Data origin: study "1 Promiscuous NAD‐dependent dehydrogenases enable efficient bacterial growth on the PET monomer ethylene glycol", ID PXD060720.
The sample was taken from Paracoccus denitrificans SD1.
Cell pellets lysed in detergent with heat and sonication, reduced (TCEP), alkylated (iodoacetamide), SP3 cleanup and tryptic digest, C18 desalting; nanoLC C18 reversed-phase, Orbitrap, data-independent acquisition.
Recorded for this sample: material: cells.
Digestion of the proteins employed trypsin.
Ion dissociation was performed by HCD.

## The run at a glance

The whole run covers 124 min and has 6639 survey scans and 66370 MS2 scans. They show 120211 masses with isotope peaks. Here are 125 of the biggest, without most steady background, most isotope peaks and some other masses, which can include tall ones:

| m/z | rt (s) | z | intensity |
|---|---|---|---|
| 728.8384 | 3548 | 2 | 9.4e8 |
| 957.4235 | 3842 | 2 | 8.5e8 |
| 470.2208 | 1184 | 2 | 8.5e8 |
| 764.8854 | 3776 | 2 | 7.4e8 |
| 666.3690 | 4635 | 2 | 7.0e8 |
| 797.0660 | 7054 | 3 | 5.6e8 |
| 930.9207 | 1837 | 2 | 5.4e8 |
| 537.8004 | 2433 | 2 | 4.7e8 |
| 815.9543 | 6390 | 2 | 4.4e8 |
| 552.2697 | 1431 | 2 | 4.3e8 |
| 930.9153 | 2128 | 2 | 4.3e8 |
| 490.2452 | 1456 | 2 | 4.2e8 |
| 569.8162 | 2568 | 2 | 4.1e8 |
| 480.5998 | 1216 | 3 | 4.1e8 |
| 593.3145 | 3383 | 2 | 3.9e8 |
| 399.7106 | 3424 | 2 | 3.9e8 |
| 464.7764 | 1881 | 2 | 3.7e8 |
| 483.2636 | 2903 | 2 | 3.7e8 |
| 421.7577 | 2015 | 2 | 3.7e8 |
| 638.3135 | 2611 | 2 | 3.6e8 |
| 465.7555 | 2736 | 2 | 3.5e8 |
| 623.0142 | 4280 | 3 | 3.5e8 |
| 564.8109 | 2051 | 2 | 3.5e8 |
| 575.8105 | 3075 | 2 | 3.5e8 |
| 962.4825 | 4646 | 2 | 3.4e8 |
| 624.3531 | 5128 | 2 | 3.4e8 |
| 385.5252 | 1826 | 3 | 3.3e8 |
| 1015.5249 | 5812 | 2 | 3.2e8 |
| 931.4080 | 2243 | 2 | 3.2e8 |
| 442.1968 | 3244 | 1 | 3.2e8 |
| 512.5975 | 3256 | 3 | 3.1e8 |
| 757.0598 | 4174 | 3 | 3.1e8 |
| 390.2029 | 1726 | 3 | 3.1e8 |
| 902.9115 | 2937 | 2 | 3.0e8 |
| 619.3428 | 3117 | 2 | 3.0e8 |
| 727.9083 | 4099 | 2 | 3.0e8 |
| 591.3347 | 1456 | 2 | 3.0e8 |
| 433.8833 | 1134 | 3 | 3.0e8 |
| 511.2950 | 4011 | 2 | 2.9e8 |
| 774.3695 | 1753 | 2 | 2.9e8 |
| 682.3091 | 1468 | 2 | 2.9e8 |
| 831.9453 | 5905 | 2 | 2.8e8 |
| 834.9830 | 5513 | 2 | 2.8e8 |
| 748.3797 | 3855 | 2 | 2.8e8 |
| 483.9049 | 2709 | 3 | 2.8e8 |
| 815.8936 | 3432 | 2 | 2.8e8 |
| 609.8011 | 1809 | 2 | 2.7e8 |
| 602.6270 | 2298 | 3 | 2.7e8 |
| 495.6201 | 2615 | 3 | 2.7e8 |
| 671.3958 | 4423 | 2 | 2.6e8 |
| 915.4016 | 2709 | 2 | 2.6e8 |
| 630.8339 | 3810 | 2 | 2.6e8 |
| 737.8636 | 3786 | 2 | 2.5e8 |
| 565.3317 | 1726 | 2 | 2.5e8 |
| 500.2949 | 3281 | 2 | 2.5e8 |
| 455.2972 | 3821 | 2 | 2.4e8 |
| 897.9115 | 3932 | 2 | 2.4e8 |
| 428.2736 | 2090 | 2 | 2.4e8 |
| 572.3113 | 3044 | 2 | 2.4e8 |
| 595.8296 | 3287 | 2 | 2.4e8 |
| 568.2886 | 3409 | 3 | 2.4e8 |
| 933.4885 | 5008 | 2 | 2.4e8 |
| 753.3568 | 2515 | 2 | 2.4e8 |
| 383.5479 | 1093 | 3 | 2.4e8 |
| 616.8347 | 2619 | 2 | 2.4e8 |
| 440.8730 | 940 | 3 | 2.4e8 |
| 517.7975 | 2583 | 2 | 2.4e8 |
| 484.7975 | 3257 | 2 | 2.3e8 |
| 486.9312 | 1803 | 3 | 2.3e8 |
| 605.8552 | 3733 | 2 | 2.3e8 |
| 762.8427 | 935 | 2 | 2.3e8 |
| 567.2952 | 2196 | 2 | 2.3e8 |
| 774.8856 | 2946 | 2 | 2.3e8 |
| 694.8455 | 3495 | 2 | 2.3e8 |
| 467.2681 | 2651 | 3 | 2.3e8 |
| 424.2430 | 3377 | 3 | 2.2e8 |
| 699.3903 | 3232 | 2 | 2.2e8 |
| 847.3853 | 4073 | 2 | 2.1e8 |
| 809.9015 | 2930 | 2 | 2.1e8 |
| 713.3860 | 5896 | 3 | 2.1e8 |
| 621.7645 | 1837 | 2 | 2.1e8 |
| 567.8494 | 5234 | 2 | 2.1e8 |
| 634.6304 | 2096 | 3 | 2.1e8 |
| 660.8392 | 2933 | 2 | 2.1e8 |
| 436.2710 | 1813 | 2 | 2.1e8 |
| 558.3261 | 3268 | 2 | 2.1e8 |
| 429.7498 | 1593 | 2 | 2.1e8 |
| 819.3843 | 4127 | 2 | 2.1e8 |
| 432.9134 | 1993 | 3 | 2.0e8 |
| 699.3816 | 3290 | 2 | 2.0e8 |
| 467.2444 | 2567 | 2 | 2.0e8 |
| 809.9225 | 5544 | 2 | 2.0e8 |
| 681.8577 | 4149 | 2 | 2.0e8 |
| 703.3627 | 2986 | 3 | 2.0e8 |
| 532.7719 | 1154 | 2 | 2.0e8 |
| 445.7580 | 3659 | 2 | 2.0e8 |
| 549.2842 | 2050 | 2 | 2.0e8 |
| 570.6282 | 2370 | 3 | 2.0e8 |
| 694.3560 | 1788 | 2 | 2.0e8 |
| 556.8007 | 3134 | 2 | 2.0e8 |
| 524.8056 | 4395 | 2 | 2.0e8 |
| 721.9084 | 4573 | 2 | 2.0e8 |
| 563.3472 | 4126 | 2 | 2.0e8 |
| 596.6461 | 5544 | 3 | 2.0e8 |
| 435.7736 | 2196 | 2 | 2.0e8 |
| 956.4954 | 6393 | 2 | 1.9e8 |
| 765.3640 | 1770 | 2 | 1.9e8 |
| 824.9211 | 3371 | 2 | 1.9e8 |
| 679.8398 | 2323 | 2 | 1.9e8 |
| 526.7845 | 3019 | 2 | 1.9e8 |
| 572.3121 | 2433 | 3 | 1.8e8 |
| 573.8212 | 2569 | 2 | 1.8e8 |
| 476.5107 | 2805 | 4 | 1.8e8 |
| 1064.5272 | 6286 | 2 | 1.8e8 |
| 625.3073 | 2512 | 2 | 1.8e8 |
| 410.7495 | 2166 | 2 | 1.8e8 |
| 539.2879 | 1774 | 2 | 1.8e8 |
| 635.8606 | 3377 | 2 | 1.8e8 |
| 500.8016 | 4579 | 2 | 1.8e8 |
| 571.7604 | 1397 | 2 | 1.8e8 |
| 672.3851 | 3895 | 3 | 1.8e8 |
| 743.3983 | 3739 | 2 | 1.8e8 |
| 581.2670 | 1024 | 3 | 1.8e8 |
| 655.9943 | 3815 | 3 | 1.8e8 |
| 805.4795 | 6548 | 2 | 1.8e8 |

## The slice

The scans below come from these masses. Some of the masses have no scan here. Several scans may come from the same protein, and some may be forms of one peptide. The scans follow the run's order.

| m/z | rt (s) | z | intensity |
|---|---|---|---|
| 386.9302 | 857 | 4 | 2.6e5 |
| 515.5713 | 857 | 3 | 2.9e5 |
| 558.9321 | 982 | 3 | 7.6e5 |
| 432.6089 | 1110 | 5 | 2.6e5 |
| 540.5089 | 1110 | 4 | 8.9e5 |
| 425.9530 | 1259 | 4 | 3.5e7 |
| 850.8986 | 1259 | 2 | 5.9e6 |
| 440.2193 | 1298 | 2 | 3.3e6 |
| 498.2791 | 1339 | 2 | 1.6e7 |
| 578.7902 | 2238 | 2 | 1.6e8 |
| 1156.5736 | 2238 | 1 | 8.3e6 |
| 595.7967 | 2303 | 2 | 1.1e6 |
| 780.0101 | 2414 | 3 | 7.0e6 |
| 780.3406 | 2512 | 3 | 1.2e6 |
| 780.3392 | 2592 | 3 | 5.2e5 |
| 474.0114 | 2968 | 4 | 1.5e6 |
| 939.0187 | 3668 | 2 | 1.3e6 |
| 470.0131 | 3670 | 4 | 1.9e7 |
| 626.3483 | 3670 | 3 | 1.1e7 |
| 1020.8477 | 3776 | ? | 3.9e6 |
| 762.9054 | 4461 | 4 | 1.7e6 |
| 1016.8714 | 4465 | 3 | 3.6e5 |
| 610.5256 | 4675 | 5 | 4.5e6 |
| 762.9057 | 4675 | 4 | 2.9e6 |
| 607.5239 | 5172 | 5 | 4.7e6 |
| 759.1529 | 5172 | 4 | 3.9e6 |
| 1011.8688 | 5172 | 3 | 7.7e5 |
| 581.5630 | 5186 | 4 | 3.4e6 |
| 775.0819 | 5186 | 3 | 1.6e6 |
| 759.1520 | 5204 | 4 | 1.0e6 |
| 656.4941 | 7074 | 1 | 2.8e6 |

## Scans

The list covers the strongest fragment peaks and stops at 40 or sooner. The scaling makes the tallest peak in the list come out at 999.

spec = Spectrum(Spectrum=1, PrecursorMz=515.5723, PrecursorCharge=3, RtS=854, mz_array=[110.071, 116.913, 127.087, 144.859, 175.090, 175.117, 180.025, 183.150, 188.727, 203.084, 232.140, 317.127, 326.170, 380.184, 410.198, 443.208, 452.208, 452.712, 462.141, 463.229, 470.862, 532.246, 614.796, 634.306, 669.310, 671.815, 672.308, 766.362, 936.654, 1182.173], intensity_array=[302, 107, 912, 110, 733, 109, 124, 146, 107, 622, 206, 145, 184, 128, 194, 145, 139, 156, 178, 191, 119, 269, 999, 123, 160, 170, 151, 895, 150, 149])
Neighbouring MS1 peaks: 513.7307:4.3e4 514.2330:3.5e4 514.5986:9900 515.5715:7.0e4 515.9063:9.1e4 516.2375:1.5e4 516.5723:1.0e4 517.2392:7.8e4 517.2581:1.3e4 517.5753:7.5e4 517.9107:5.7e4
Top hit: AMNPIDHPHGGGEGR
Reliability: 0.99
Source protein: Large ribosomal subunit protein uL2 (rplB, A1B030)
Ions assigned:
- H immonium, 110.071
- a2, 175.090
- y1, 175.117
- b2, 203.084
- y2, 232.140
- b3, 317.127
- PID internal, 326.170
- y12^3, 410.198
- y9-H2O^2, 443.208
- y9^2, 452.208
- y9^2 isotope, 452.712
- PIDH internal, 463.229
- y6, 532.246
- y12^2, 614.796
- y7, 669.310
- y13^2, 671.815
- y8, 766.362

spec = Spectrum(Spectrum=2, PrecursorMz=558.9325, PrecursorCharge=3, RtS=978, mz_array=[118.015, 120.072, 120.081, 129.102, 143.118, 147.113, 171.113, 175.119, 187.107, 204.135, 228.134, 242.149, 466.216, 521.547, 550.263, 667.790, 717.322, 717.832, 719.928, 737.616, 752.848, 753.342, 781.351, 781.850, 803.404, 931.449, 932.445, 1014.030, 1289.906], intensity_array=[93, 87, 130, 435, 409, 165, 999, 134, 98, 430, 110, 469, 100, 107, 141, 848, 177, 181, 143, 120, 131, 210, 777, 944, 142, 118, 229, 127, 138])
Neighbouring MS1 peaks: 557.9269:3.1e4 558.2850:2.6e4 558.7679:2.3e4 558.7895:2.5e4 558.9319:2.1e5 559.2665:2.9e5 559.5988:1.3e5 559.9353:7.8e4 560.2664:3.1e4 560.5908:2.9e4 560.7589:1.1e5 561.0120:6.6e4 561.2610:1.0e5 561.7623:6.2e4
Top hit: IGAVSNSDHSNQNFGK
Reliability: 0.90
Source protein: Large ribosomal subunit protein uL2 (rplB, A1B030)
Ions assigned:
- F immonium, 120.081
- y1-H2O, 129.102
- a2, 143.118
- y1, 147.113
- b2, 171.113
- y2-NH3, 187.107
- y2, 204.135
- GAV internal, 228.134
- b3, 242.149
- y8^2, 466.216
- y12^2, 667.790
- y13^2, 717.322
- y14^2, 752.848
- y15^2, 781.351
- y15^2 isotope, 781.850
- y8, 931.449

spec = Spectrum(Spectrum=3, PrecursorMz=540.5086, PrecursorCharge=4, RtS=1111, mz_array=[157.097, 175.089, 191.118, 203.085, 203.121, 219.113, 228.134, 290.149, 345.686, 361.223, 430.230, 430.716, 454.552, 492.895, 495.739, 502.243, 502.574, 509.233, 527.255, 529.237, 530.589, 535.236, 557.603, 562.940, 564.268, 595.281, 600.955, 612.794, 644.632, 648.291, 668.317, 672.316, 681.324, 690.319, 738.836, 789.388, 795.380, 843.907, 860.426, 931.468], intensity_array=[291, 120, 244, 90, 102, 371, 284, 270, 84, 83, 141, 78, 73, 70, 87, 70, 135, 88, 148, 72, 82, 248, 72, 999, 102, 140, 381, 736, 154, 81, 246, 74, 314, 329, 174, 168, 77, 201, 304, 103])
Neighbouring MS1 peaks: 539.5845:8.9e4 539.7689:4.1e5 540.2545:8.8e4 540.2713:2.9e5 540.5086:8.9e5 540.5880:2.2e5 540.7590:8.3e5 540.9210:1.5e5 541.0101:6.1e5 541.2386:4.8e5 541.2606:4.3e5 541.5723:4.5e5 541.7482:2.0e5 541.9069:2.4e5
Top hit: GVAMNPIDHPHGGGEGRTSGGR
Reliability: 0.99
Source protein: Large ribosomal subunit protein uL2 (rplB, A1B030)
Ions assigned:
- b2, 157.097
- AM-CO internal, 175.089
- AM internal, 203.085
- b3, 228.134
- y7^2, 345.686
- y14^3, 454.552
- y15^3, 492.895
- y11^2, 495.739
- y16^3, 530.589
- y17^3, 562.940
- y12^2, 564.268
- b18^3, 595.281
- y18^3, 600.955
- y13^2, 612.794
- y19^3, 644.632
- y20^3, 668.317
- y14-H2O^2, 672.316
- y14^2, 681.324
- y15^2, 738.836
- y16^2, 795.380
- y17^2, 843.907

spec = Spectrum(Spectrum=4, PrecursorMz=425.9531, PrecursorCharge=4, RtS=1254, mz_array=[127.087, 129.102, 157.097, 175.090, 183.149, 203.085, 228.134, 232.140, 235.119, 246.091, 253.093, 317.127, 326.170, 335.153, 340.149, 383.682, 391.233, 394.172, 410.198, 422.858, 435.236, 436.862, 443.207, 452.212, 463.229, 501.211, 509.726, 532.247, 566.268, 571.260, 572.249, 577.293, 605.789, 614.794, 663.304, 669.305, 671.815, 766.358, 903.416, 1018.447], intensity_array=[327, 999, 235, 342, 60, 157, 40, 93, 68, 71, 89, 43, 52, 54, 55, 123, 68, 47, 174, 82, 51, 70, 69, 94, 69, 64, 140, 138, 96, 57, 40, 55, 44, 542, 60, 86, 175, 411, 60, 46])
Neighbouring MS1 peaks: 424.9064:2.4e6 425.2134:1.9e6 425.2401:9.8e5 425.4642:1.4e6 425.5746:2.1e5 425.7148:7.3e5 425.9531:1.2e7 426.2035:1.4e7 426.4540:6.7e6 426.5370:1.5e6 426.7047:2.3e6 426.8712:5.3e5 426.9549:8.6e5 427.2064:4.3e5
Relative to scan 1, this peptide measures about 156.09 Da heavier. Recurring here: scan 1's y2, y6, y7, y8, y9^2, y12^2, y12^3 and y13^2.
Top hit: GVAMNPIDHPHGGGEGR
Reliability: 0.99
Source protein: Large ribosomal subunit protein uL2 (rplB, A1B030)
Ions assigned:
- a2, 129.102
- b2, 157.097
- AM-CO internal, 175.090
- AM internal, 203.085
- b3, 228.134
- y2, 232.140
- HP internal, 235.119
- MN internal, 246.091
- DH internal, 253.093
- AMN internal, 317.127
- PID internal, 326.170
- y7^2, 335.153
- y10^3, 340.149
- y8^2, 383.682
- y12^3, 410.198
- y9-H2O^2, 443.207
- y9^2, 452.212
- PIDH internal, 463.229
- y10-NH3^2, 501.211
- y10^2, 509.726
- y6, 532.247
- y11^2, 566.268
- y12-H2O^2, 605.789
- y12^2, 614.794
- y13-NH3^2, 663.304
- y7, 669.305
- y13^2, 671.815
- y8, 766.358
- y9, 903.416
- y10, 1018.447

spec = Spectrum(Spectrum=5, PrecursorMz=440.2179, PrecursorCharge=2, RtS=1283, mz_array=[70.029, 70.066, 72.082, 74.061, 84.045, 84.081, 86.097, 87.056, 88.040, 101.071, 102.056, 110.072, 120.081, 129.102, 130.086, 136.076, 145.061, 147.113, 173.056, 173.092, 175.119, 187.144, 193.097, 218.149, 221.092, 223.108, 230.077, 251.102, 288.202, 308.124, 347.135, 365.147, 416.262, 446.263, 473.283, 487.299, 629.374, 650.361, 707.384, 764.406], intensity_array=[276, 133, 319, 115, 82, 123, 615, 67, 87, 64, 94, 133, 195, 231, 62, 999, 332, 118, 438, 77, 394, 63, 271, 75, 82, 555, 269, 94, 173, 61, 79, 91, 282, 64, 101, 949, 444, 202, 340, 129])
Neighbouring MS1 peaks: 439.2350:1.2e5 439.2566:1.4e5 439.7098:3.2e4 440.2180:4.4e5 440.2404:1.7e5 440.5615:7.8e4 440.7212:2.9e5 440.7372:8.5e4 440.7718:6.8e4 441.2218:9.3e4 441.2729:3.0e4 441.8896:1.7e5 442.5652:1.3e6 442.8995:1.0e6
Top hit: DGGYAQIR
Reliability: 0.99
Source protein: Large ribosomal subunit protein uL2 (rplB, A1B030)
Ions assigned:
- Q-NH3 immonium, 84.045
- L/I immonium, 86.097
- a1, 88.040
- Q immonium, 101.071
- Y immonium, 136.076
- a2, 145.061
- b2, 173.056
- y1, 175.119
- GY-CO internal, 193.097
- GY internal, 221.092
- b3, 230.077
- y2, 288.202
- y3, 416.262
- y4, 487.299
- y5, 650.361
- y6, 707.384
- y7, 764.406

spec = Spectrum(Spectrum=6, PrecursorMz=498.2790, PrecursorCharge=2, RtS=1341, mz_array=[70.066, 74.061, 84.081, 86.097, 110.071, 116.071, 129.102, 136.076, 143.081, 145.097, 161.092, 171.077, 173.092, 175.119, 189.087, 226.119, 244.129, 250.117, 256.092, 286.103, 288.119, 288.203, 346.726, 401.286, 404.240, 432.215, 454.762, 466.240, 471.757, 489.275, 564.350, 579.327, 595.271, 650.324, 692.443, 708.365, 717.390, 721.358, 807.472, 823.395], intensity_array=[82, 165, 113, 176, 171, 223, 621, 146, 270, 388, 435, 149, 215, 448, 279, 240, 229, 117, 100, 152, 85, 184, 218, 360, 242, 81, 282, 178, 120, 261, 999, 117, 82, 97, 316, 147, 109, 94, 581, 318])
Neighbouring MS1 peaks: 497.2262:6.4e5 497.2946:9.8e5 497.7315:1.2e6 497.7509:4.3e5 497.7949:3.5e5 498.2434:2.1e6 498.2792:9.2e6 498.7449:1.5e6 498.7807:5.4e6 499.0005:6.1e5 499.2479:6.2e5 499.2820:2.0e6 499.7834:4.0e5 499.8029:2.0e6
Top hit: STDKYILR
Reliability: 0.99
Source protein: Large ribosomal subunit protein uL2 (rplB, A1B030)
Ions assigned:
- T immonium, 74.061
- K-NH3 immonium, 84.081
- L/I immonium, 86.097
- Y immonium, 136.076
- a2, 161.092
- b2-H2O, 171.077
- y1, 175.119
- b2, 189.087
- DK internal, 244.129
- b3-H2O, 286.103
- y2, 288.203
- y5^2, 346.726
- y3, 401.286
- y6^2, 404.240
- y7^2, 454.762
- parent-H2O^2, 489.275
- y4, 564.350
- b5, 595.271
- y5, 692.443
- y6, 807.472
Likely also present: TADELAYGR (2+, m/z 498.24): b2 173.092, b3 288.119, y4 466.240, y5 579.327, y6 708.365, y7 823.395

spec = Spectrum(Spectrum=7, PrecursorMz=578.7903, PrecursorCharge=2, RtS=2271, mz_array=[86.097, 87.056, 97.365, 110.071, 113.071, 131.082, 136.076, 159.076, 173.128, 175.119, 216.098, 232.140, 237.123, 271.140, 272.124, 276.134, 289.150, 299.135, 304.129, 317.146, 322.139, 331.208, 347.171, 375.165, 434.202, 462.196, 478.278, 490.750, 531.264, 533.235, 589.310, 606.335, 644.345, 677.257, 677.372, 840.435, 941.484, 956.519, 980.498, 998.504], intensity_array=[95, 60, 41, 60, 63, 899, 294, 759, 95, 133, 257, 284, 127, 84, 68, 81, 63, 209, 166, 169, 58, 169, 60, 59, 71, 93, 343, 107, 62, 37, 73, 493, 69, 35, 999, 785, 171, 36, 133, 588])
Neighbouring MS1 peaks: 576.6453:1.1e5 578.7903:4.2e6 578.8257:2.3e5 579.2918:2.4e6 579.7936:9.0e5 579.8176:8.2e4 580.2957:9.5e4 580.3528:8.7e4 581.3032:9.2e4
Top hit: SAGTYAQFVGR
Reliability: 0.99
Source protein: Large ribosomal subunit protein uL2 (rplB, A1B030)
Ions assigned:
- a2, 131.082
- Y immonium, 136.076
- b2, 159.076
- y1, 175.119
- b3, 216.098
- y2, 232.140
- QF internal, 276.134
- a4, 289.150
- b4-H2O, 299.135
- GTY-H2O internal, 304.129
- b4, 317.146
- GTY internal, 322.139
- y3, 331.208
- AQF internal, 347.171
- b5-H2O, 462.196
- y4, 478.278
- y9-H2O^2, 490.750
- b6-H2O, 533.235
- y5-NH3, 589.310
- y5, 606.335
- y6, 677.372
- y7, 840.435
- y8, 941.484
- y9-H2O, 980.498
- y9, 998.504

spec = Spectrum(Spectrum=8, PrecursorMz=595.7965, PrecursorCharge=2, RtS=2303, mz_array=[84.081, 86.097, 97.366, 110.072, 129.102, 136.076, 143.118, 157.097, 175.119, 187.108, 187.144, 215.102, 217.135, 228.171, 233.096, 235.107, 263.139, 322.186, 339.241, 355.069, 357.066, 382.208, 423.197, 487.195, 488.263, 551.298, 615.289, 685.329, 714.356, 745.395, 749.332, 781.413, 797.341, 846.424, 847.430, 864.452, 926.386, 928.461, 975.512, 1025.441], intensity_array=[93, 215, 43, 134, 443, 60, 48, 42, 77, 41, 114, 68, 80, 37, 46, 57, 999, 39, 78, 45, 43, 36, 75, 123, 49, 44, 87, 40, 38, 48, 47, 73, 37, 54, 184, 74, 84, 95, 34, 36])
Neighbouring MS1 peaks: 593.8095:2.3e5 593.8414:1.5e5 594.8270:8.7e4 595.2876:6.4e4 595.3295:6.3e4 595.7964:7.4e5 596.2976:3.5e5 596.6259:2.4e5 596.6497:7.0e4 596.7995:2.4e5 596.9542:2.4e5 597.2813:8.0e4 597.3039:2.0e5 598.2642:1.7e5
Top hit: VDVKPGNAM[Oxidation]PF
Reliability: 0.50
Source protein: Large ribosomal subunit protein uL2 (rplB, A1B030), if the peptide is right
Ions assigned:
- K-NH3 immonium, 84.081
- a2, 187.108
- b2, 215.102
- y2, 263.139
- b8-H2O^2, 382.208
- PGNAM[Oxidation] internal, 487.195
- y7-CH4SO, 685.329
- y7, 749.332
- b8, 781.413
- b9-CH4SO, 864.452
- b9, 928.461

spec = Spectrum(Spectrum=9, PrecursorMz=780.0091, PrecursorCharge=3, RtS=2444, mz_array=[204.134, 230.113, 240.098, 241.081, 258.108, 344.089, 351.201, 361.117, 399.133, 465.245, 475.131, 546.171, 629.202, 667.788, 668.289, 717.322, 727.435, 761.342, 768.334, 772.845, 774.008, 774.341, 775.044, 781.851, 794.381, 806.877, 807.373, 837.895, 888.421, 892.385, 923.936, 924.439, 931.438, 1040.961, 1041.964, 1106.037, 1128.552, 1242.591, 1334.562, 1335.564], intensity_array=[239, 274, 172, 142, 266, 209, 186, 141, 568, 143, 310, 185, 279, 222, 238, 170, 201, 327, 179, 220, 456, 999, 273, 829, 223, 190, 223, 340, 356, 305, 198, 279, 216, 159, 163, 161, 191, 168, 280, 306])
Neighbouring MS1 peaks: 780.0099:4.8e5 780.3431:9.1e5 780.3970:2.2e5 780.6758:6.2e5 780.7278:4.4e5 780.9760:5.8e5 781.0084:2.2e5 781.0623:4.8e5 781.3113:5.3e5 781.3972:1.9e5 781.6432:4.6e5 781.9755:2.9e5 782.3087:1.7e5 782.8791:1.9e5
Against scan 2, this peptide measures about 663.23 Da heavier. Shared peaks include that scan's y2, y8, y12^2 and y13^2.
Top hit: QECMATIGAVSNSDHSNQNFGK
Reliability: 0.90
Source protein: Large ribosomal subunit protein uL2 (rplB, A1B030)
Ions assigned:
- y2, 204.134
- a2, 230.113
- b2-H2O, 240.098
- b2-NH3, 241.081
- b2, 258.108
- b3-NH3, 344.089
- y3, 351.201
- b3, 361.117
- y4, 465.245
- b4-NH3, 475.131
- b5-NH3, 546.171
- y12^2, 667.788
- y12^2 isotope, 668.289
- y13^2, 717.322
- y15-NH3^2, 772.845
- parent-H2O^3, 774.008
- parent-NH3^3, 774.341
- y7, 794.381
- y16^2, 837.895
- y17^2, 888.421
- y18^2, 923.936
- y18^2 isotope, 924.439
- y8, 931.438
- y20^2, 1040.961
- y12, 1334.562
- y12 isotope, 1335.564

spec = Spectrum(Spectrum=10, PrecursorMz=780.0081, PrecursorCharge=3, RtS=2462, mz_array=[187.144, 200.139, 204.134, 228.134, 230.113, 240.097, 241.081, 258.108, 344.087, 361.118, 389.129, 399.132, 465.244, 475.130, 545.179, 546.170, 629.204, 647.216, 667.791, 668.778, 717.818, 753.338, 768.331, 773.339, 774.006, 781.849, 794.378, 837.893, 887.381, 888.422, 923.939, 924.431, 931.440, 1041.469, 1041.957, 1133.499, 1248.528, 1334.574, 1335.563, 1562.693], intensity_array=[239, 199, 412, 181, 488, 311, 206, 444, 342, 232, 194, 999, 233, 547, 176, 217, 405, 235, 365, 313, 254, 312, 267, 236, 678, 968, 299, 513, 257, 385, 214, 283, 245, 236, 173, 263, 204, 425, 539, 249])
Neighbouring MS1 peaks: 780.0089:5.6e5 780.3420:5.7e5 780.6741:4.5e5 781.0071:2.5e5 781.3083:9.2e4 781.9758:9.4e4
Same precursor as scan 9 and at about the same time. The peaks in common include that scan's y4, y7, y8, y12, y12^2, y16^2, y17^2 and y18^2.
Top hit: QECMATIGAVSNSDHSNQNFGK
Reliability: 0.90
Source protein: Large ribosomal subunit protein uL2 (rplB, A1B030)
Ions assigned:
- y2, 204.134
- GAV internal, 228.134
- a2, 230.113
- b2-H2O, 240.097
- b2-NH3, 241.081
- b2, 258.108
- b3, 361.118
- y4, 465.244
- b4-NH3, 475.130
- b5-H2O, 545.179
- b5-NH3, 546.170
- b6-NH3, 647.216
- y12^2, 667.791
- parent-H2O^3, 774.006
- y7, 794.378
- y16^2, 837.893
- b9-H2O, 887.381
- y17^2, 888.422
- y18^2, 923.939
- y8, 931.440
- y10, 1133.499
- y12, 1334.574

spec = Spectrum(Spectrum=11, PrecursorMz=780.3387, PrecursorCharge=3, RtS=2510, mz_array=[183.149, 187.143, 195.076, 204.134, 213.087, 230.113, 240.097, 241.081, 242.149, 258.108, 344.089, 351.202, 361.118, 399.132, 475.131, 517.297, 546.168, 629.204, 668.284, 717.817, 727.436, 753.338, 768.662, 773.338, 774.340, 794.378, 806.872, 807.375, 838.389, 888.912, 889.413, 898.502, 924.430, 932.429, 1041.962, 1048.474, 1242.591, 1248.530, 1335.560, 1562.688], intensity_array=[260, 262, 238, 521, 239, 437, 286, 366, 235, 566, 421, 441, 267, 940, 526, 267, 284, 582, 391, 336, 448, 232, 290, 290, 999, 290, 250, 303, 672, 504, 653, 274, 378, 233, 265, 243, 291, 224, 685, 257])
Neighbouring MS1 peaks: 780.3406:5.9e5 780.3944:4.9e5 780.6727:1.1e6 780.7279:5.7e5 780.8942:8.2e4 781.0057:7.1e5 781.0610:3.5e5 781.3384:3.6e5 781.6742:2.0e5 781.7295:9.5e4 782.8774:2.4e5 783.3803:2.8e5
Top hit: QECMATIGAVSNSDHSNQN[+0.9840]FGK
Reliability: 0.40
Lower-ranked matches: QECMATIGAVSN[+0.9840]SDHSNQNFGK, 0.25; QECMATIGAVSNSDHSN[+0.9840]QNFGK, 0.20
Source protein: Large ribosomal subunit protein uL2 (rplB, A1B030), if the peptide is right
Ions assigned for the leading candidate:
- y2, 204.134
- a2, 230.113
- b2-H2O, 240.097
- b2-NH3, 241.081
- IGA internal, 242.149
- b2, 258.108
- b3-NH3, 344.089
- y3, 351.202
- b3, 361.118
- b4-NH3, 475.131
- b5-NH3, 546.168
- y12^2, 668.284
- y13^2, 717.817
- y14^2, 753.338
- y15-NH3^2, 773.338
- parent-H2O^3, 774.340
- y16^2, 838.389
- y17^2, 888.912
- y17^2 isotope, 889.413
- y18^2, 924.430
- y8, 932.429
- y11, 1248.530
- y12, 1335.560
- y15, 1562.688

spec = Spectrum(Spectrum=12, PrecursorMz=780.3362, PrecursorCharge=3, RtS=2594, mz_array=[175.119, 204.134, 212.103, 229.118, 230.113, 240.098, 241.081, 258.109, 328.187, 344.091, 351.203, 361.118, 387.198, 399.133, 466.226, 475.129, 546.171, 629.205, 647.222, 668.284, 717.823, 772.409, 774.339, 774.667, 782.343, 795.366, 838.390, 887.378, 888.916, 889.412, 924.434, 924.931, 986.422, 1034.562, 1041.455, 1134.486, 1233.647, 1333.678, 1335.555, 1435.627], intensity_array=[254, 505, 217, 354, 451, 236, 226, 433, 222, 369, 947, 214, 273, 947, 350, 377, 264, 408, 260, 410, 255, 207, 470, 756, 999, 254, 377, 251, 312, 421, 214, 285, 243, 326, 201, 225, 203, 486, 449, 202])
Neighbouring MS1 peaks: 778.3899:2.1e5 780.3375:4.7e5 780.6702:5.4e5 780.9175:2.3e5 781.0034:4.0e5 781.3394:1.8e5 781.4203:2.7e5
Relative to scan 9, the neutral mass is about 0.98 Da heavier. The peaks in common include scan 9's b2, b3, y2 and y3. Moved by the same mass, divided by the ion's charge: scan 9's y4 to 466.226, y7 to 795.366, y12 to 1335.555, y12^2 to 668.284, y13^2 to 717.823.
Top hit: QECMATIGAVSNSDHSNQN[+0.9840]FGK
Reliability: 0.85
Lower-ranked matches: QECMATIGAVSNSDHSN[+0.9840]QNFGK, 0.05
Source protein: Large ribosomal subunit protein uL2 (rplB, A1B030)
Ions assigned for the leading candidate:
- y2, 204.134
- a2, 230.113
- b2-H2O, 240.098
- b2-NH3, 241.081
- b2, 258.109
- b3-NH3, 344.091
- y3, 351.203
- b3, 361.118
- y4, 466.226
- b4-NH3, 475.129
- b5-NH3, 546.171
- b6-NH3, 647.222
- y12^2, 668.284
- y13^2, 717.823
- parent-H2O^3, 774.339
- parent-NH3^3, 774.667
- y7, 795.366
- y16^2, 838.390
- b9-H2O, 887.378
- y17^2, 888.916
- y17^2 isotope, 889.412
- y18^2, 924.434
- y18^2 isotope, 924.931
- y20^2, 1041.455
- y10, 1134.486
- y12, 1335.555

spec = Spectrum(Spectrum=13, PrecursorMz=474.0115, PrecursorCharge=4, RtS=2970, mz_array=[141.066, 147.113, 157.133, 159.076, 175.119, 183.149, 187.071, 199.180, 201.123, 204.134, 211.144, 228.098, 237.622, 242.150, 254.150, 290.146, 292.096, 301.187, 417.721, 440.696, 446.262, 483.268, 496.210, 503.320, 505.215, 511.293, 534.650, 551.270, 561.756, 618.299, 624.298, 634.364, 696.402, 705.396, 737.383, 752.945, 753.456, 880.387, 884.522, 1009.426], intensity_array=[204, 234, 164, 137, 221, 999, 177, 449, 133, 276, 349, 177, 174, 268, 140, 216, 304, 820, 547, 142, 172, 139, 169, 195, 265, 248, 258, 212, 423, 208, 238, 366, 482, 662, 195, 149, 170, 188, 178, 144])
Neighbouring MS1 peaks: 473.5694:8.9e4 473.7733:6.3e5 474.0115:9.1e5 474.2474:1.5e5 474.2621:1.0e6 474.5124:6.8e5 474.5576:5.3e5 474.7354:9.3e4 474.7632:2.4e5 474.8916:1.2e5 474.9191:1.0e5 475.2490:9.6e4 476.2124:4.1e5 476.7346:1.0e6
Top hit: SGM[Oxidation]PIGTIVHNVELKPGK
Reliability: 0.90
Source protein: Large ribosomal subunit protein uL2 (rplB, A1B030)
Ions assigned:
- y1, 147.113
- y2, 204.134
- b3-CH4SO, 228.098
- b3, 292.096
- y3, 301.187
- y9^2, 511.293
- y15^3, 534.650
- y13^2, 696.402
- y14^2, 752.945
- y7-NH3, 753.456
- y8, 884.522

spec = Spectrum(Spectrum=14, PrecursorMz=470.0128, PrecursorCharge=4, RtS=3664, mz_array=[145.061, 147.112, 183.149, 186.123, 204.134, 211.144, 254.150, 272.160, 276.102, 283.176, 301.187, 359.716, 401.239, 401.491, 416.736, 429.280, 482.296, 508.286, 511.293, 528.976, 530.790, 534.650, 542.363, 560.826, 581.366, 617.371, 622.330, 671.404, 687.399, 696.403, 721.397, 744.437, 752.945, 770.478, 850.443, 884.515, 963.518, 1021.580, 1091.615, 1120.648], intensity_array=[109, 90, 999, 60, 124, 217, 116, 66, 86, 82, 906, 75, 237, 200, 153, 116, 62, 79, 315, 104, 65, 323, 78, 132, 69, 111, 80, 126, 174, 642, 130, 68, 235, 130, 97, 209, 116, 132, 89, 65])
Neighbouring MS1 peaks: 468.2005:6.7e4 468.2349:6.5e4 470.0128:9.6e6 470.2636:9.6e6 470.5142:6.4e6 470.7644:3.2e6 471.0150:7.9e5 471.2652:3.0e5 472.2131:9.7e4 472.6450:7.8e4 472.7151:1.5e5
Against scan 13, this peptide measures about 15.99 Da lighter. Recurring here: scan 13's y1, y2, y3, y8, y9^2, y13^2, y14^2 and y15^3. Shifted by that mass: that scan's b3 to 276.102.
Top hit: SGMPIGTIVHNVELKPGK
Reliability: 0.99
Source protein: Large ribosomal subunit protein uL2 (rplB, A1B030)
Ions assigned:
- b2, 145.061
- y1, 147.112
- PI-CO internal, 183.149
- y2-H2O, 186.123
- y2, 204.134
- PI internal, 211.144
- IGT-H2O internal, 254.150
- IGT internal, 272.160
- b3, 276.102
- y3-H2O, 283.176
- y3, 301.187
- y15^4, 401.239
- y15^4 isotope, 401.491
- y4, 429.280
- PIGTI internal, 482.296
- y9^2, 511.293
- y15^3, 534.650
- y5, 542.363
- y10^2, 560.826
- PIGTIV internal, 581.366
- y11^2, 617.371
- y6, 671.404
- y13-H2O^2, 687.399
- y13^2, 696.403
- y14-NH3^2, 744.437
- y14^2, 752.945
- y7, 770.478
- y8, 884.515
- y9, 1021.580
- y10, 1120.648

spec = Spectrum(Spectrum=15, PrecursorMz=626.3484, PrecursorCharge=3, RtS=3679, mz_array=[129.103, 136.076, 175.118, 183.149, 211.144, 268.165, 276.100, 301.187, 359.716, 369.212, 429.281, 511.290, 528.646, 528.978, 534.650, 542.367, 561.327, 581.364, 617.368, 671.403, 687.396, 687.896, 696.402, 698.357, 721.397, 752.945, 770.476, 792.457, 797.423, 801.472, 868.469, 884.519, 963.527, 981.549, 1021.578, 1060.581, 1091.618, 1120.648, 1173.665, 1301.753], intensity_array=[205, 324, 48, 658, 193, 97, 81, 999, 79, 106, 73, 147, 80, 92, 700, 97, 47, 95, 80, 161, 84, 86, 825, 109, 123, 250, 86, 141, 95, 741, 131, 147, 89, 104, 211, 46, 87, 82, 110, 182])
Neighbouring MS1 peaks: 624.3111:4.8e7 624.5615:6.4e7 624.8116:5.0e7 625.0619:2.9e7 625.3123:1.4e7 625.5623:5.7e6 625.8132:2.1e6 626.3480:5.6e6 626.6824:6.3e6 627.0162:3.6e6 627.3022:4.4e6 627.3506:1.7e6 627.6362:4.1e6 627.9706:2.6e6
The same neutral mass as scan 14, at another charge and at about the same time. Recurring here: scan 14's y8, y9, y9^2, y10, y11^2, y13^2, y14^2 and y15^3.
Top hit: SGMPIGTIVHNVELKPGK
Reliability: 0.99
Source protein: Large ribosomal subunit protein uL2 (rplB, A1B030)
Ions assigned:
- y1-H2O, 129.103
- PI-CO internal, 183.149
- PI internal, 211.144
- PIG internal, 268.165
- b3, 276.100
- y3, 301.187
- PIGT internal, 369.212
- y4, 429.281
- y9^2, 511.290
- y15^3, 534.650
- y5, 542.367
- PIGTIV internal, 581.364
- y11^2, 617.368
- y6, 671.403
- y13-H2O^2, 687.396
- y13-NH3^2, 687.896
- y13^2, 696.402
- y14^2, 752.945
- y7, 770.476
- y15^2, 801.472
- y8, 884.519
- y9, 1021.578
- y10, 1120.648

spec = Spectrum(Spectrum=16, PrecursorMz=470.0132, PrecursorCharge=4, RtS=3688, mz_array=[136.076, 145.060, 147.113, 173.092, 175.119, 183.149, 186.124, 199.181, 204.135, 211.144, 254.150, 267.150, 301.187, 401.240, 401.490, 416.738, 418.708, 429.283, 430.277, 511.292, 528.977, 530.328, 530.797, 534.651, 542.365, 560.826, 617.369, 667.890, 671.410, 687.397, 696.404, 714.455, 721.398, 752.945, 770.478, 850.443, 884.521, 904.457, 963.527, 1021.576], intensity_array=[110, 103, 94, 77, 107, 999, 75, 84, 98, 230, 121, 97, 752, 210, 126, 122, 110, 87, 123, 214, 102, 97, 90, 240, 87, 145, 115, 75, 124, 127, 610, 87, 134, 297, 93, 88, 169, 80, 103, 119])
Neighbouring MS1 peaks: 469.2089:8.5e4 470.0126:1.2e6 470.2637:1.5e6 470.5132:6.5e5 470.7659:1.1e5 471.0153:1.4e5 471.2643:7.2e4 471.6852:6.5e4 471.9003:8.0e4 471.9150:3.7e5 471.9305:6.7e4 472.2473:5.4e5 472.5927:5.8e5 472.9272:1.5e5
The same neutral mass as scan 15, in a different charge state and at about the same time. Recurring here: that scan's y7, y8, y9, y9^2, y11^2, y13^2, y14^2 and y15^3.
Top hit: SGMPIGTIVHNVELKPGK
Reliability: 0.99
Source protein: Large ribosomal subunit protein uL2 (rplB, A1B030)
Ions assigned:
- b2, 145.060
- y1, 147.113
- PI-CO internal, 183.149
- y2-H2O, 186.124
- y2, 204.135
- PI internal, 211.144
- y3, 301.187
- y15^4, 401.240
- y15^4 isotope, 401.490
- y4, 429.283
- y9^2, 511.292
- y15^3, 534.651
- y5, 542.365
- y10^2, 560.826
- y11^2, 617.369
- y12^2, 667.890
- y6, 671.410
- y13-H2O^2, 687.397
- y13^2, 696.404
- y14^2, 752.945
- y7, 770.478
- y8, 884.521
- y9, 1021.576

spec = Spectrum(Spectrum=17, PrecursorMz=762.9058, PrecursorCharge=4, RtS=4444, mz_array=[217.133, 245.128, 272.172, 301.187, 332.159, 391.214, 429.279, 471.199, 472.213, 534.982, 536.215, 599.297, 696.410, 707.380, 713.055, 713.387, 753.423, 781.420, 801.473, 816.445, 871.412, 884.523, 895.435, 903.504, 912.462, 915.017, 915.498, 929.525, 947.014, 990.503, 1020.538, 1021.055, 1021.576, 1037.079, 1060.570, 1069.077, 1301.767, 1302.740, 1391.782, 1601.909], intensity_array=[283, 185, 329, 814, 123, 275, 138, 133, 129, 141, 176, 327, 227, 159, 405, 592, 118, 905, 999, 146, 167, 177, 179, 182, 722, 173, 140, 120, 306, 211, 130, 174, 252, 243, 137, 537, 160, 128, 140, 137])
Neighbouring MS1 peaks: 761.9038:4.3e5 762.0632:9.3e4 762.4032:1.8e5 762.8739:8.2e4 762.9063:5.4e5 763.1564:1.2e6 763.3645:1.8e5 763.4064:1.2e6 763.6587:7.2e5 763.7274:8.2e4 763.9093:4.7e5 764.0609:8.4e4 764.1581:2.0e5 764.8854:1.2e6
Relative to scan 13, the neutral mass is about 1155.58 Da heavier. Recurring here: that scan's y3, y8 and y13^2.
Top hit: VDVKPGNAMPFSGM[Oxidation]PIGTIVHNVELKPGK
Reliability: 0.90
Source protein: Large ribosomal subunit protein uL2 (rplB, A1B030)
Ions assigned:
- PF-CO internal, 217.133
- PF internal, 245.128
- y3, 301.187
- PFS internal, 332.159
- b8^2, 391.214
- y4, 429.279
- PGNAM internal, 471.199
- PFSGM[Oxidation] internal, 536.215
- y13^2, 696.410
- y20^3, 713.055
- y20^3 isotope, 713.387
- a8, 753.423
- b8, 781.420
- y15^2, 801.473
- y8, 884.523
- b9-NH3, 895.435
- y17^2, 903.504
- b9, 912.462
- y18-CH4SO^2, 915.017
- y18^2, 947.014
- y19^2, 1020.538
- y9, 1021.576
- y20-CH4SO^2, 1037.079
- y20-NH3^2, 1060.570
- y20^2, 1069.077
- y13, 1391.782
- y15, 1601.909

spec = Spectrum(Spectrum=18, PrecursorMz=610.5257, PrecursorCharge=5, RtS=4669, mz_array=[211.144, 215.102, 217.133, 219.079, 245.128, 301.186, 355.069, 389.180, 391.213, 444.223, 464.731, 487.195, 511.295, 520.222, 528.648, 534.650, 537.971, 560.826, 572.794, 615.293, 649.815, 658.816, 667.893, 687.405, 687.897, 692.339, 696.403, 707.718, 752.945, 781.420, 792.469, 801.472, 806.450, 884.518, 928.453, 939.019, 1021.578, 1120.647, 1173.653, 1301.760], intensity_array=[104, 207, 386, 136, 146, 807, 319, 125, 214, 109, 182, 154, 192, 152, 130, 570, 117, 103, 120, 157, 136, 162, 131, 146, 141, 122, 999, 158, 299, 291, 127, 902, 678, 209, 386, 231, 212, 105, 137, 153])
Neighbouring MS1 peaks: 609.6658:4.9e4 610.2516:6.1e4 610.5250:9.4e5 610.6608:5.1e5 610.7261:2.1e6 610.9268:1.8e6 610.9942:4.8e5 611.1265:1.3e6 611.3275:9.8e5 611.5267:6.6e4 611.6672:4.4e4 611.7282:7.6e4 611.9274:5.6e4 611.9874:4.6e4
The same neutral mass as scan 17, at another charge, but 4 min later. A modification may sit on another residue here, which would move the fragments between the two sites. Recurring here: that scan's b8, b8^2, y3, y8, y9, y13^2 and y15^2.
Top hit: VDVKPGNAM[Oxidation]PFSGMPIGTIVHNVELKPGK
Reliability: 0.90
Source protein: Large ribosomal subunit protein uL2 (rplB, A1B030)
Ions assigned:
- PI internal, 211.144
- b2, 215.102
- PF-CO internal, 217.133
- AM[Oxidation] internal, 219.079
- PF internal, 245.128
- y3, 301.186
- PFSG internal, 389.180
- b8^2, 391.213
- b9^2, 464.731
- PGNAM[Oxidation] internal, 487.195
- y9^2, 511.295
- PFSGM internal, 520.222
- y15^3, 534.650
- y10^2, 560.826
- b13-H2O^2, 649.815
- b13^2, 658.816
- y12^2, 667.893
- y13^2, 696.403
- y20^3, 707.718
- y14^2, 752.945
- b8, 781.420
- y15-H2O^2, 792.469
- y15^2, 801.472
- y8, 884.518
- b9, 928.453
- y18^2, 939.019
- y9, 1021.578
- y10, 1120.647

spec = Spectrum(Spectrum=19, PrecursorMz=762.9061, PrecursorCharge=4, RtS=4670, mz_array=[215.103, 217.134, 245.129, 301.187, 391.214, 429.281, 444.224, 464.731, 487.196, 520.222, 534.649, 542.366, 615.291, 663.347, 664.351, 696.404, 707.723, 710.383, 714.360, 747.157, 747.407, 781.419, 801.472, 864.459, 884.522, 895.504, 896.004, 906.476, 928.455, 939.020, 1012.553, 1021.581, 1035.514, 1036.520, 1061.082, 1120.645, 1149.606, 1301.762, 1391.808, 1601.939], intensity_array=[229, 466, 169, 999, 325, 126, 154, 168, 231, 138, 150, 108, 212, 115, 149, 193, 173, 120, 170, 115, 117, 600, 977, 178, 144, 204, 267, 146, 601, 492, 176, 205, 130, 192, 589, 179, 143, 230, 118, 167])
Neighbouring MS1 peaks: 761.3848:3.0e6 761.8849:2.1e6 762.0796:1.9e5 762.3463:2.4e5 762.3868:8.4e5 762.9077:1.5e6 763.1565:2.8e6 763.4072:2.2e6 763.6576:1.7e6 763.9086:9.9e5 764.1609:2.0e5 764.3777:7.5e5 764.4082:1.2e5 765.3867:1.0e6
The same precursor as scan 17, but 4 min later. A modification may sit on another residue here, which would move the fragments between the two sites. The peaks in common include scan 17's y3, y4, y8, y9, y13, y13^2, y15 and y15^2.
Top hit: VDVKPGNAM[Oxidation]PFSGMPIGTIVHNVELKPGK
Reliability: 0.99
Source protein: Large ribosomal subunit protein uL2 (rplB, A1B030)
Ions assigned:
- b2, 215.103
- PF-CO internal, 217.134
- PF internal, 245.129
- y3, 301.187
- b8^2, 391.214
- y4, 429.281
- b9^2, 464.731
- PGNAM[Oxidation] internal, 487.196
- PFSGM internal, 520.222
- y15^3, 534.649
- y5, 542.366
- y13^2, 696.404
- y20^3, 707.723
- b7, 710.383
- b8, 781.419
- y15^2, 801.472
- b9-CH4SO, 864.459
- y8, 884.522
- y17^2, 895.504
- y17^2 isotope, 896.004
- b9, 928.455
- y18^2, 939.020
- y19^2, 1012.553
- y9, 1021.581
- y20^2, 1061.082
- y10, 1120.645
- y13, 1391.808
- y15, 1601.939

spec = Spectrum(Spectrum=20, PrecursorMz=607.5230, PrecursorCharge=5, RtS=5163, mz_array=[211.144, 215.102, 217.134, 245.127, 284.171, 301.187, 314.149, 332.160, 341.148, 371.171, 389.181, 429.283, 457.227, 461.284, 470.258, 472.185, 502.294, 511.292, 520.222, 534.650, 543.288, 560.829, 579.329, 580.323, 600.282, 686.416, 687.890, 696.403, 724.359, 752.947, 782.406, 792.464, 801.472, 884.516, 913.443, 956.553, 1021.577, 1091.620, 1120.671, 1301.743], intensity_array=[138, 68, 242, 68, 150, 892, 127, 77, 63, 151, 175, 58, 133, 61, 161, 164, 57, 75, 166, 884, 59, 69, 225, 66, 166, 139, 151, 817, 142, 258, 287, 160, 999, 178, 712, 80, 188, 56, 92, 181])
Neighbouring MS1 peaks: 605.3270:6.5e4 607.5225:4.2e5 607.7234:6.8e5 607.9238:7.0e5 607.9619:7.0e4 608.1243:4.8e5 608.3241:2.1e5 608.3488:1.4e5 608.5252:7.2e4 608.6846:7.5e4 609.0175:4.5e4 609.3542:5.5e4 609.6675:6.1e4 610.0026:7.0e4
Against scan 18, this peptide measures about 15.01 Da lighter. Recurring here: that scan's y8, y9, y9^2, y10^2, y13^2, y14^2, y15^2 and y15^3. Moved by the same mass, divided by the ion's charge: scan 18's b9 to 913.443, b9^2 to 457.227.
Top hit: VDVKPGN[Deamidated]AMPFSGMPIGTIVHNVELKPGK
Reliability: 0.85
Source protein: Large ribosomal subunit protein uL2 (rplB, A1B030)
Ions assigned:
- PI internal, 211.144
- b2, 215.102
- PF-CO internal, 217.134
- PF internal, 245.127
- y3, 301.187
- PFS-H2O internal, 314.149
- PFS internal, 332.160
- PGN[Deamidated]A internal, 341.148
- PFSG internal, 389.181
- y4, 429.283
- b9^2, 457.227
- PGN[Deamidated]AM internal, 472.185
- y14^3, 502.294
- y9^2, 511.292
- PFSGM internal, 520.222
- y15^3, 534.650
- y10^2, 560.829
- y13-NH3^2, 687.890
- y13^2, 696.403
- y14^2, 752.947
- b8, 782.406
- y15-H2O^2, 792.464
- y15^2, 801.472
- y8, 884.516
- b9, 913.443
- y9, 1021.577

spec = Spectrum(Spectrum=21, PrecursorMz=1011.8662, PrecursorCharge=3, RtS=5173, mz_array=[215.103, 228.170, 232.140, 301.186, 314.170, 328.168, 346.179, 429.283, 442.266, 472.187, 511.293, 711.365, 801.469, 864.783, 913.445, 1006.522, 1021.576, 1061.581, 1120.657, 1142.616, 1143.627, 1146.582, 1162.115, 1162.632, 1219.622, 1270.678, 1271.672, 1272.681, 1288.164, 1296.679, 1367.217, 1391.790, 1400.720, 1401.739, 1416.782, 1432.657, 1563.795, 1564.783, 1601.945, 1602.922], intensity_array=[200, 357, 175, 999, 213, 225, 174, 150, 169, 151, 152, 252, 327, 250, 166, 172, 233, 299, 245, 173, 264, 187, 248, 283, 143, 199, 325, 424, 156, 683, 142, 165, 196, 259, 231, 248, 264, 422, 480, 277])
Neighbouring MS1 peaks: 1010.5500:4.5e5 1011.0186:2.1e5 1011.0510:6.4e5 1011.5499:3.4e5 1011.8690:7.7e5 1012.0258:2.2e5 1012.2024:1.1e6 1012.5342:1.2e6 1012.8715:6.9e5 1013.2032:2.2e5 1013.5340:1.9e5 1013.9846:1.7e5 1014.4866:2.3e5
The same neutral mass as scan 20, in a different charge state and at about the same time. The peaks in common include that scan's b2, b9, y3, y4, y9, y9^2 and y15^2.
Top hit: VDVKPGN[Deamidated]AMPFSGMPIGTIVHNVELKPGK
Reliability: 0.90
Source protein: Large ribosomal subunit protein uL2 (rplB, A1B030)
Ions assigned:
- b2, 215.103
- VK internal, 228.170
- y3, 301.186
- b3, 314.170
- y4, 429.283
- b4, 442.266
- PGN[Deamidated]AM internal, 472.187
- y9^2, 511.293
- b7, 711.365
- y15^2, 801.469
- b9, 913.445
- y9, 1021.576
- y10, 1120.657
- y22^2, 1162.115
- y23^2, 1219.622
- y25-NH3^2, 1288.164
- y25^2, 1296.679
- b26^2, 1367.217
- y13, 1391.790
- y27-NH3^2, 1401.739
- b14, 1432.657
- y15, 1601.945

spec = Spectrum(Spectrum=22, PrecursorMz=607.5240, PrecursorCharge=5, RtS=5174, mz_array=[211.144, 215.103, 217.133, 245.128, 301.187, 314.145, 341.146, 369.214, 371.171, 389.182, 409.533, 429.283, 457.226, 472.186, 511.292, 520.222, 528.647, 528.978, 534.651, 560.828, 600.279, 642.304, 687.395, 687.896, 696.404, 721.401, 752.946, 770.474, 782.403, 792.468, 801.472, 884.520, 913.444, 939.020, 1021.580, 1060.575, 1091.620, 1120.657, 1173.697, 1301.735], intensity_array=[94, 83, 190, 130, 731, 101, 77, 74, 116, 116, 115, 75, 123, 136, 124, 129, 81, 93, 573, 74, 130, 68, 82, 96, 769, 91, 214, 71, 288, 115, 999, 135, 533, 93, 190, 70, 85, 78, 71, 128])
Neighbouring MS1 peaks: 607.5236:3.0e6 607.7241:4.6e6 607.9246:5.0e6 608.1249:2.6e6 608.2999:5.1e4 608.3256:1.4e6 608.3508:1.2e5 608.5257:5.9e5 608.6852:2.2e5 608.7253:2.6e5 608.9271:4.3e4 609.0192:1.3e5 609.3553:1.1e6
The same precursor as scan 20 and at about the same time. The peaks in common include scan 20's y8, y9, y9^2, y10^2, y13^2, y14^2, y15^2 and y15^3.
Top hit: VDVKPGN[Deamidated]AMPFSGMPIGTIVHNVELKPGK
Reliability: 0.85
Source protein: Large ribosomal subunit protein uL2 (rplB, A1B030)
Ions assigned:
- PI internal, 211.144
- b2, 215.103
- PF-CO internal, 217.133
- PF internal, 245.128
- y3, 301.187
- PGN[Deamidated]A internal, 341.146
- PIGT internal, 369.214
- PFSG internal, 389.182
- y4, 429.283
- b9^2, 457.226
- PGN[Deamidated]AM internal, 472.186
- y9^2, 511.292
- PFSGM internal, 520.222
- y15^3, 534.651
- y10^2, 560.828
- b13-H2O^2, 642.304
- y13-H2O^2, 687.395
- y13-NH3^2, 687.896
- y13^2, 696.404
- y14^2, 752.946
- y7, 770.474
- b8, 782.403
- y15-H2O^2, 792.468
- y15^2, 801.472
- y8, 884.520
- b9, 913.444
- y18^2, 939.020
- y9, 1021.580
- y10, 1120.657

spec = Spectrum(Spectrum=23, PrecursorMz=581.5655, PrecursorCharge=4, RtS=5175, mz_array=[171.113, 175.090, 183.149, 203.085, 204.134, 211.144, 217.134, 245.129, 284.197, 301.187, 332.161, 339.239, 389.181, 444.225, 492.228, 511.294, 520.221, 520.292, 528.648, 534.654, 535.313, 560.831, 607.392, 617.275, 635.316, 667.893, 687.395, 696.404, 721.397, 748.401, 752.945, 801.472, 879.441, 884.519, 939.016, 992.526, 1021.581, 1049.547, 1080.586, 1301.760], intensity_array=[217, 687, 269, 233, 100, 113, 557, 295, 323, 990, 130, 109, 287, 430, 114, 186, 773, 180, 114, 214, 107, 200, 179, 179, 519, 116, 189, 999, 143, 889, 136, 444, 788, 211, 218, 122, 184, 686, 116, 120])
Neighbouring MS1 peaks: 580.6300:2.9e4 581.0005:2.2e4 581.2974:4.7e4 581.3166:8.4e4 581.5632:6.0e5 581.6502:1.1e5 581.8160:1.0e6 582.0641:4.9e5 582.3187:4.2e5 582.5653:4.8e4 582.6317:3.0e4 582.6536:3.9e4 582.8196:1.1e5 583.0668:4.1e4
Compared with scan 16, this peptide measures about 446.21 Da heavier. Recurring here: that scan's y8, y9, y9^2, y10^2, y12^2, y13^2, y14^2 and y15^3.
Top hit: AMPFSGMPIGTIVHNVELKPGK
Reliability: 0.99
Source protein: Large ribosomal subunit protein uL2 (rplB, A1B030)
Ions assigned:
- a2, 175.090
- b2, 203.085
- y2, 204.134
- y3, 301.187
- PFS internal, 332.161
- LKP internal, 339.239
- PFSG internal, 389.181
- y9^2, 511.294
- PFSGM internal, 520.221
- y15^3, 534.654
- y10^2, 560.831
- PFSGMP internal, 617.275
- y12^2, 667.893
- y13-H2O^2, 687.395
- y13^2, 696.404
- y14^2, 752.945
- y15^2, 801.472
- y8, 884.519
- y18^2, 939.016
- y9, 1021.581

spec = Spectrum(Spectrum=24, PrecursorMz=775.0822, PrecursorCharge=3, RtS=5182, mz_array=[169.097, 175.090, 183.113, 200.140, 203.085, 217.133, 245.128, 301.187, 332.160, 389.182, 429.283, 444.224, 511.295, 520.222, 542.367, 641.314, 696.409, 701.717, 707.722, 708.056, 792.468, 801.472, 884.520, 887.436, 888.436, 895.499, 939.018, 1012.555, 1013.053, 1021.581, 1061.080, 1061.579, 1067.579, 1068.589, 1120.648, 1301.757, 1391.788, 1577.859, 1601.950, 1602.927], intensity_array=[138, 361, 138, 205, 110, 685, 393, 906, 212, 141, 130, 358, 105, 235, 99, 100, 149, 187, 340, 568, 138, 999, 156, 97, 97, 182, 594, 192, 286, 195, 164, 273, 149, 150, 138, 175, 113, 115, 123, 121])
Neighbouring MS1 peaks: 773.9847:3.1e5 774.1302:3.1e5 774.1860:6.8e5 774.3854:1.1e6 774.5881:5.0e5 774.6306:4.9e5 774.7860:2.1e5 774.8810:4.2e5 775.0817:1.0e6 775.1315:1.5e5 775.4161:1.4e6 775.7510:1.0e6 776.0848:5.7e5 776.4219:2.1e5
Same neutral mass as scan 23, in a different charge state and at about the same time. Recurring here: that scan's b2, y3, y8, y9, y9^2, y13^2, y15^2 and y18^2.
Top hit: AMPFSGMPIGTIVHNVELKPGK
Reliability: 0.99
Source protein: Large ribosomal subunit protein uL2 (rplB, A1B030)
Ions assigned:
- a2, 175.090
- b2, 203.085
- PF-CO internal, 217.133
- PF internal, 245.128
- y3, 301.187
- PFS internal, 332.160
- PFSG internal, 389.182
- y4, 429.283
- y9^2, 511.295
- PFSGM internal, 520.222
- y5, 542.367
- y13^2, 696.409
- y20^3, 707.722
- y20^3 isotope, 708.056
- y15-H2O^2, 792.468
- y15^2, 801.472
- y8, 884.520
- y17^2, 895.499
- y18^2, 939.018
- y19^2, 1012.555
- y19^2 isotope, 1013.053
- y9, 1021.581
- y20^2, 1061.080
- y20^2 isotope, 1061.579
- y10, 1120.648
- y13, 1391.788
- y15, 1601.950

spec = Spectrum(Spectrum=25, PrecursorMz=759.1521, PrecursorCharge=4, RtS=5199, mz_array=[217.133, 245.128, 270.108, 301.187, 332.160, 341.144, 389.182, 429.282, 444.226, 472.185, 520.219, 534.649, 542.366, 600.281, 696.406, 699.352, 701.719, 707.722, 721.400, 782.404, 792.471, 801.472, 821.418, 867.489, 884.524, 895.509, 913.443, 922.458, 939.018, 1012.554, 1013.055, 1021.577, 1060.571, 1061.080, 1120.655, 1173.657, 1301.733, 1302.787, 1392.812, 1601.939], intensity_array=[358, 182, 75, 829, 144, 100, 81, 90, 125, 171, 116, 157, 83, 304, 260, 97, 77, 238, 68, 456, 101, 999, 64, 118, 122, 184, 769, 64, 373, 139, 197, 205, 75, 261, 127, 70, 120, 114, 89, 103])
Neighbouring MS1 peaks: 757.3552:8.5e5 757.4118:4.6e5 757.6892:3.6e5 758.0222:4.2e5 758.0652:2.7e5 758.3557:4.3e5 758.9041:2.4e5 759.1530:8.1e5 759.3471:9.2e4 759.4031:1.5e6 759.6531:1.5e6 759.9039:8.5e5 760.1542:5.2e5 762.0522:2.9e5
Same neutral mass as scan 20, at another charge. The peaks in common include scan 20's b9, y3, y4, y8, y9, y13^2, y15^2 and y15^3.
Top hit: VDVKPGN[Deamidated]AMPFSGMPIGTIVHNVELKPGK
Reliability: 0.80
Source protein: Large ribosomal subunit protein uL2 (rplB, A1B030), if the peptide is right
Ions assigned:
- PF-CO internal, 217.133
- PF internal, 245.128
- PGN[Deamidated] internal, 270.108
- y3, 301.187
- PFS internal, 332.160
- PGN[Deamidated]A internal, 341.144
- PFSG internal, 389.182
- y4, 429.282
- PGN[Deamidated]AM internal, 472.185
- PFSGM internal, 520.219
- y15^3, 534.649
- y5, 542.366
- y13^2, 696.406
- y20^3, 707.722
- b8, 782.404
- y15-H2O^2, 792.471
- y15^2, 801.472
- y8-NH3, 867.489
- y8, 884.524
- y17^2, 895.509
- b9, 913.443
- y18^2, 939.018
- y19^2, 1012.554
- y19^2 isotope, 1013.055
- y9, 1021.577
- y20^2, 1061.080
- y10, 1120.655
- y15, 1601.939

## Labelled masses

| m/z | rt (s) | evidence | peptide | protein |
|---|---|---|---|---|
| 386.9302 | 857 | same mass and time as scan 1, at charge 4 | AMNPIDHPHGGGEGR | rplB |
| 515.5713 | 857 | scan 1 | AMNPIDHPHGGGEGR | rplB |
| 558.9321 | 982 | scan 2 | IGAVSNSDHSNQNFGK | rplB |
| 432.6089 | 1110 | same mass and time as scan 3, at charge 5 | GVAMNPIDHPHGGGEGRTSGGR | rplB |
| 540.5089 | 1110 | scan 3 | GVAMNPIDHPHGGGEGRTSGGR | rplB |
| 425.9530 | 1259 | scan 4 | GVAMNPIDHPHGGGEGR | rplB |
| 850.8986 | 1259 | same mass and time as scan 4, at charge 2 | GVAMNPIDHPHGGGEGR | rplB |
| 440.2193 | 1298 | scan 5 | DGGYAQIR | rplB |
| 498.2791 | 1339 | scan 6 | STDKYILR | rplB |
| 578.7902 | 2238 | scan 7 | SAGTYAQFVGR | rplB |
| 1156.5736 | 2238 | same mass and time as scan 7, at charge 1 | SAGTYAQFVGR | rplB |
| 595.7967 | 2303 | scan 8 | VDVKPGNAM[Oxidation]PF (only a guess) | rplB, if the peptide is right |
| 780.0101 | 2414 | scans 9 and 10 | QECMATIGAVSNSDHSNQNFGK | rplB |
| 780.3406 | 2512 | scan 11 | QECMATIGAVSNSDHSNQN[+0.9840]FGK (only a guess) | rplB, if the peptide is right |
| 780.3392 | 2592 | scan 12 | QECMATIGAVSNSDHSNQN[+0.9840]FGK (site uncertain) | rplB |
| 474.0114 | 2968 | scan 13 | SGM[Oxidation]PIGTIVHNVELKPGK | rplB |
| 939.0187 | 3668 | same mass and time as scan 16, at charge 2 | SGMPIGTIVHNVELKPGK | rplB |
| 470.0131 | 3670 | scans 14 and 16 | SGMPIGTIVHNVELKPGK | rplB |
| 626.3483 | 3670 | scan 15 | SGMPIGTIVHNVELKPGK | rplB |
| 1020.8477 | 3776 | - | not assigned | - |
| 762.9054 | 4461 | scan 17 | VDVKPGNAMPFSGM[Oxidation]PIGTIVHNVELKPGK | rplB |
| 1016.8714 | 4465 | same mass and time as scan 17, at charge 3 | VDVKPGNAMPFSGM[Oxidation]PIGTIVHNVELKPGK | rplB |
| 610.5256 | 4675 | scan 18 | VDVKPGNAM[Oxidation]PFSGMPIGTIVHNVELKPGK | rplB |
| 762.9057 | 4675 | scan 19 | VDVKPGNAM[Oxidation]PFSGMPIGTIVHNVELKPGK | rplB |
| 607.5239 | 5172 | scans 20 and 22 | VDVKPGN[Deamidated]AMPFSGMPIGTIVHNVELKPGK | rplB |
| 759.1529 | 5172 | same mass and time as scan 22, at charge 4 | VDVKPGN[Deamidated]AMPFSGMPIGTIVHNVELKPGK | rplB |
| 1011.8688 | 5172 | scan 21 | VDVKPGN[Deamidated]AMPFSGMPIGTIVHNVELKPGK | rplB |
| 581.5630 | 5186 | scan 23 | AMPFSGMPIGTIVHNVELKPGK | rplB |
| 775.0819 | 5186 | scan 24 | AMPFSGMPIGTIVHNVELKPGK | rplB |
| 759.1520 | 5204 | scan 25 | VDVKPGN[Deamidated]AMPFSGMPIGTIVHNVELKPGK (uncertain) | rplB, if the peptide is right |
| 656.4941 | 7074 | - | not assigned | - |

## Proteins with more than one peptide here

- Scans 1, 2, 3, 4, 5, 6, 7, 9, 10, 12, 13, 14, 15, 16, 17, 18, 19, 20, 21, 22, 23 and 24: 11 peptides of Large ribosomal subunit protein uL2 (rplB, A1B030). These scans cover residues 122-150, 157-175, 186-207, 222-243 and 263-270 of its 279 residues. Scans 8, 11 and 25 may belong here too.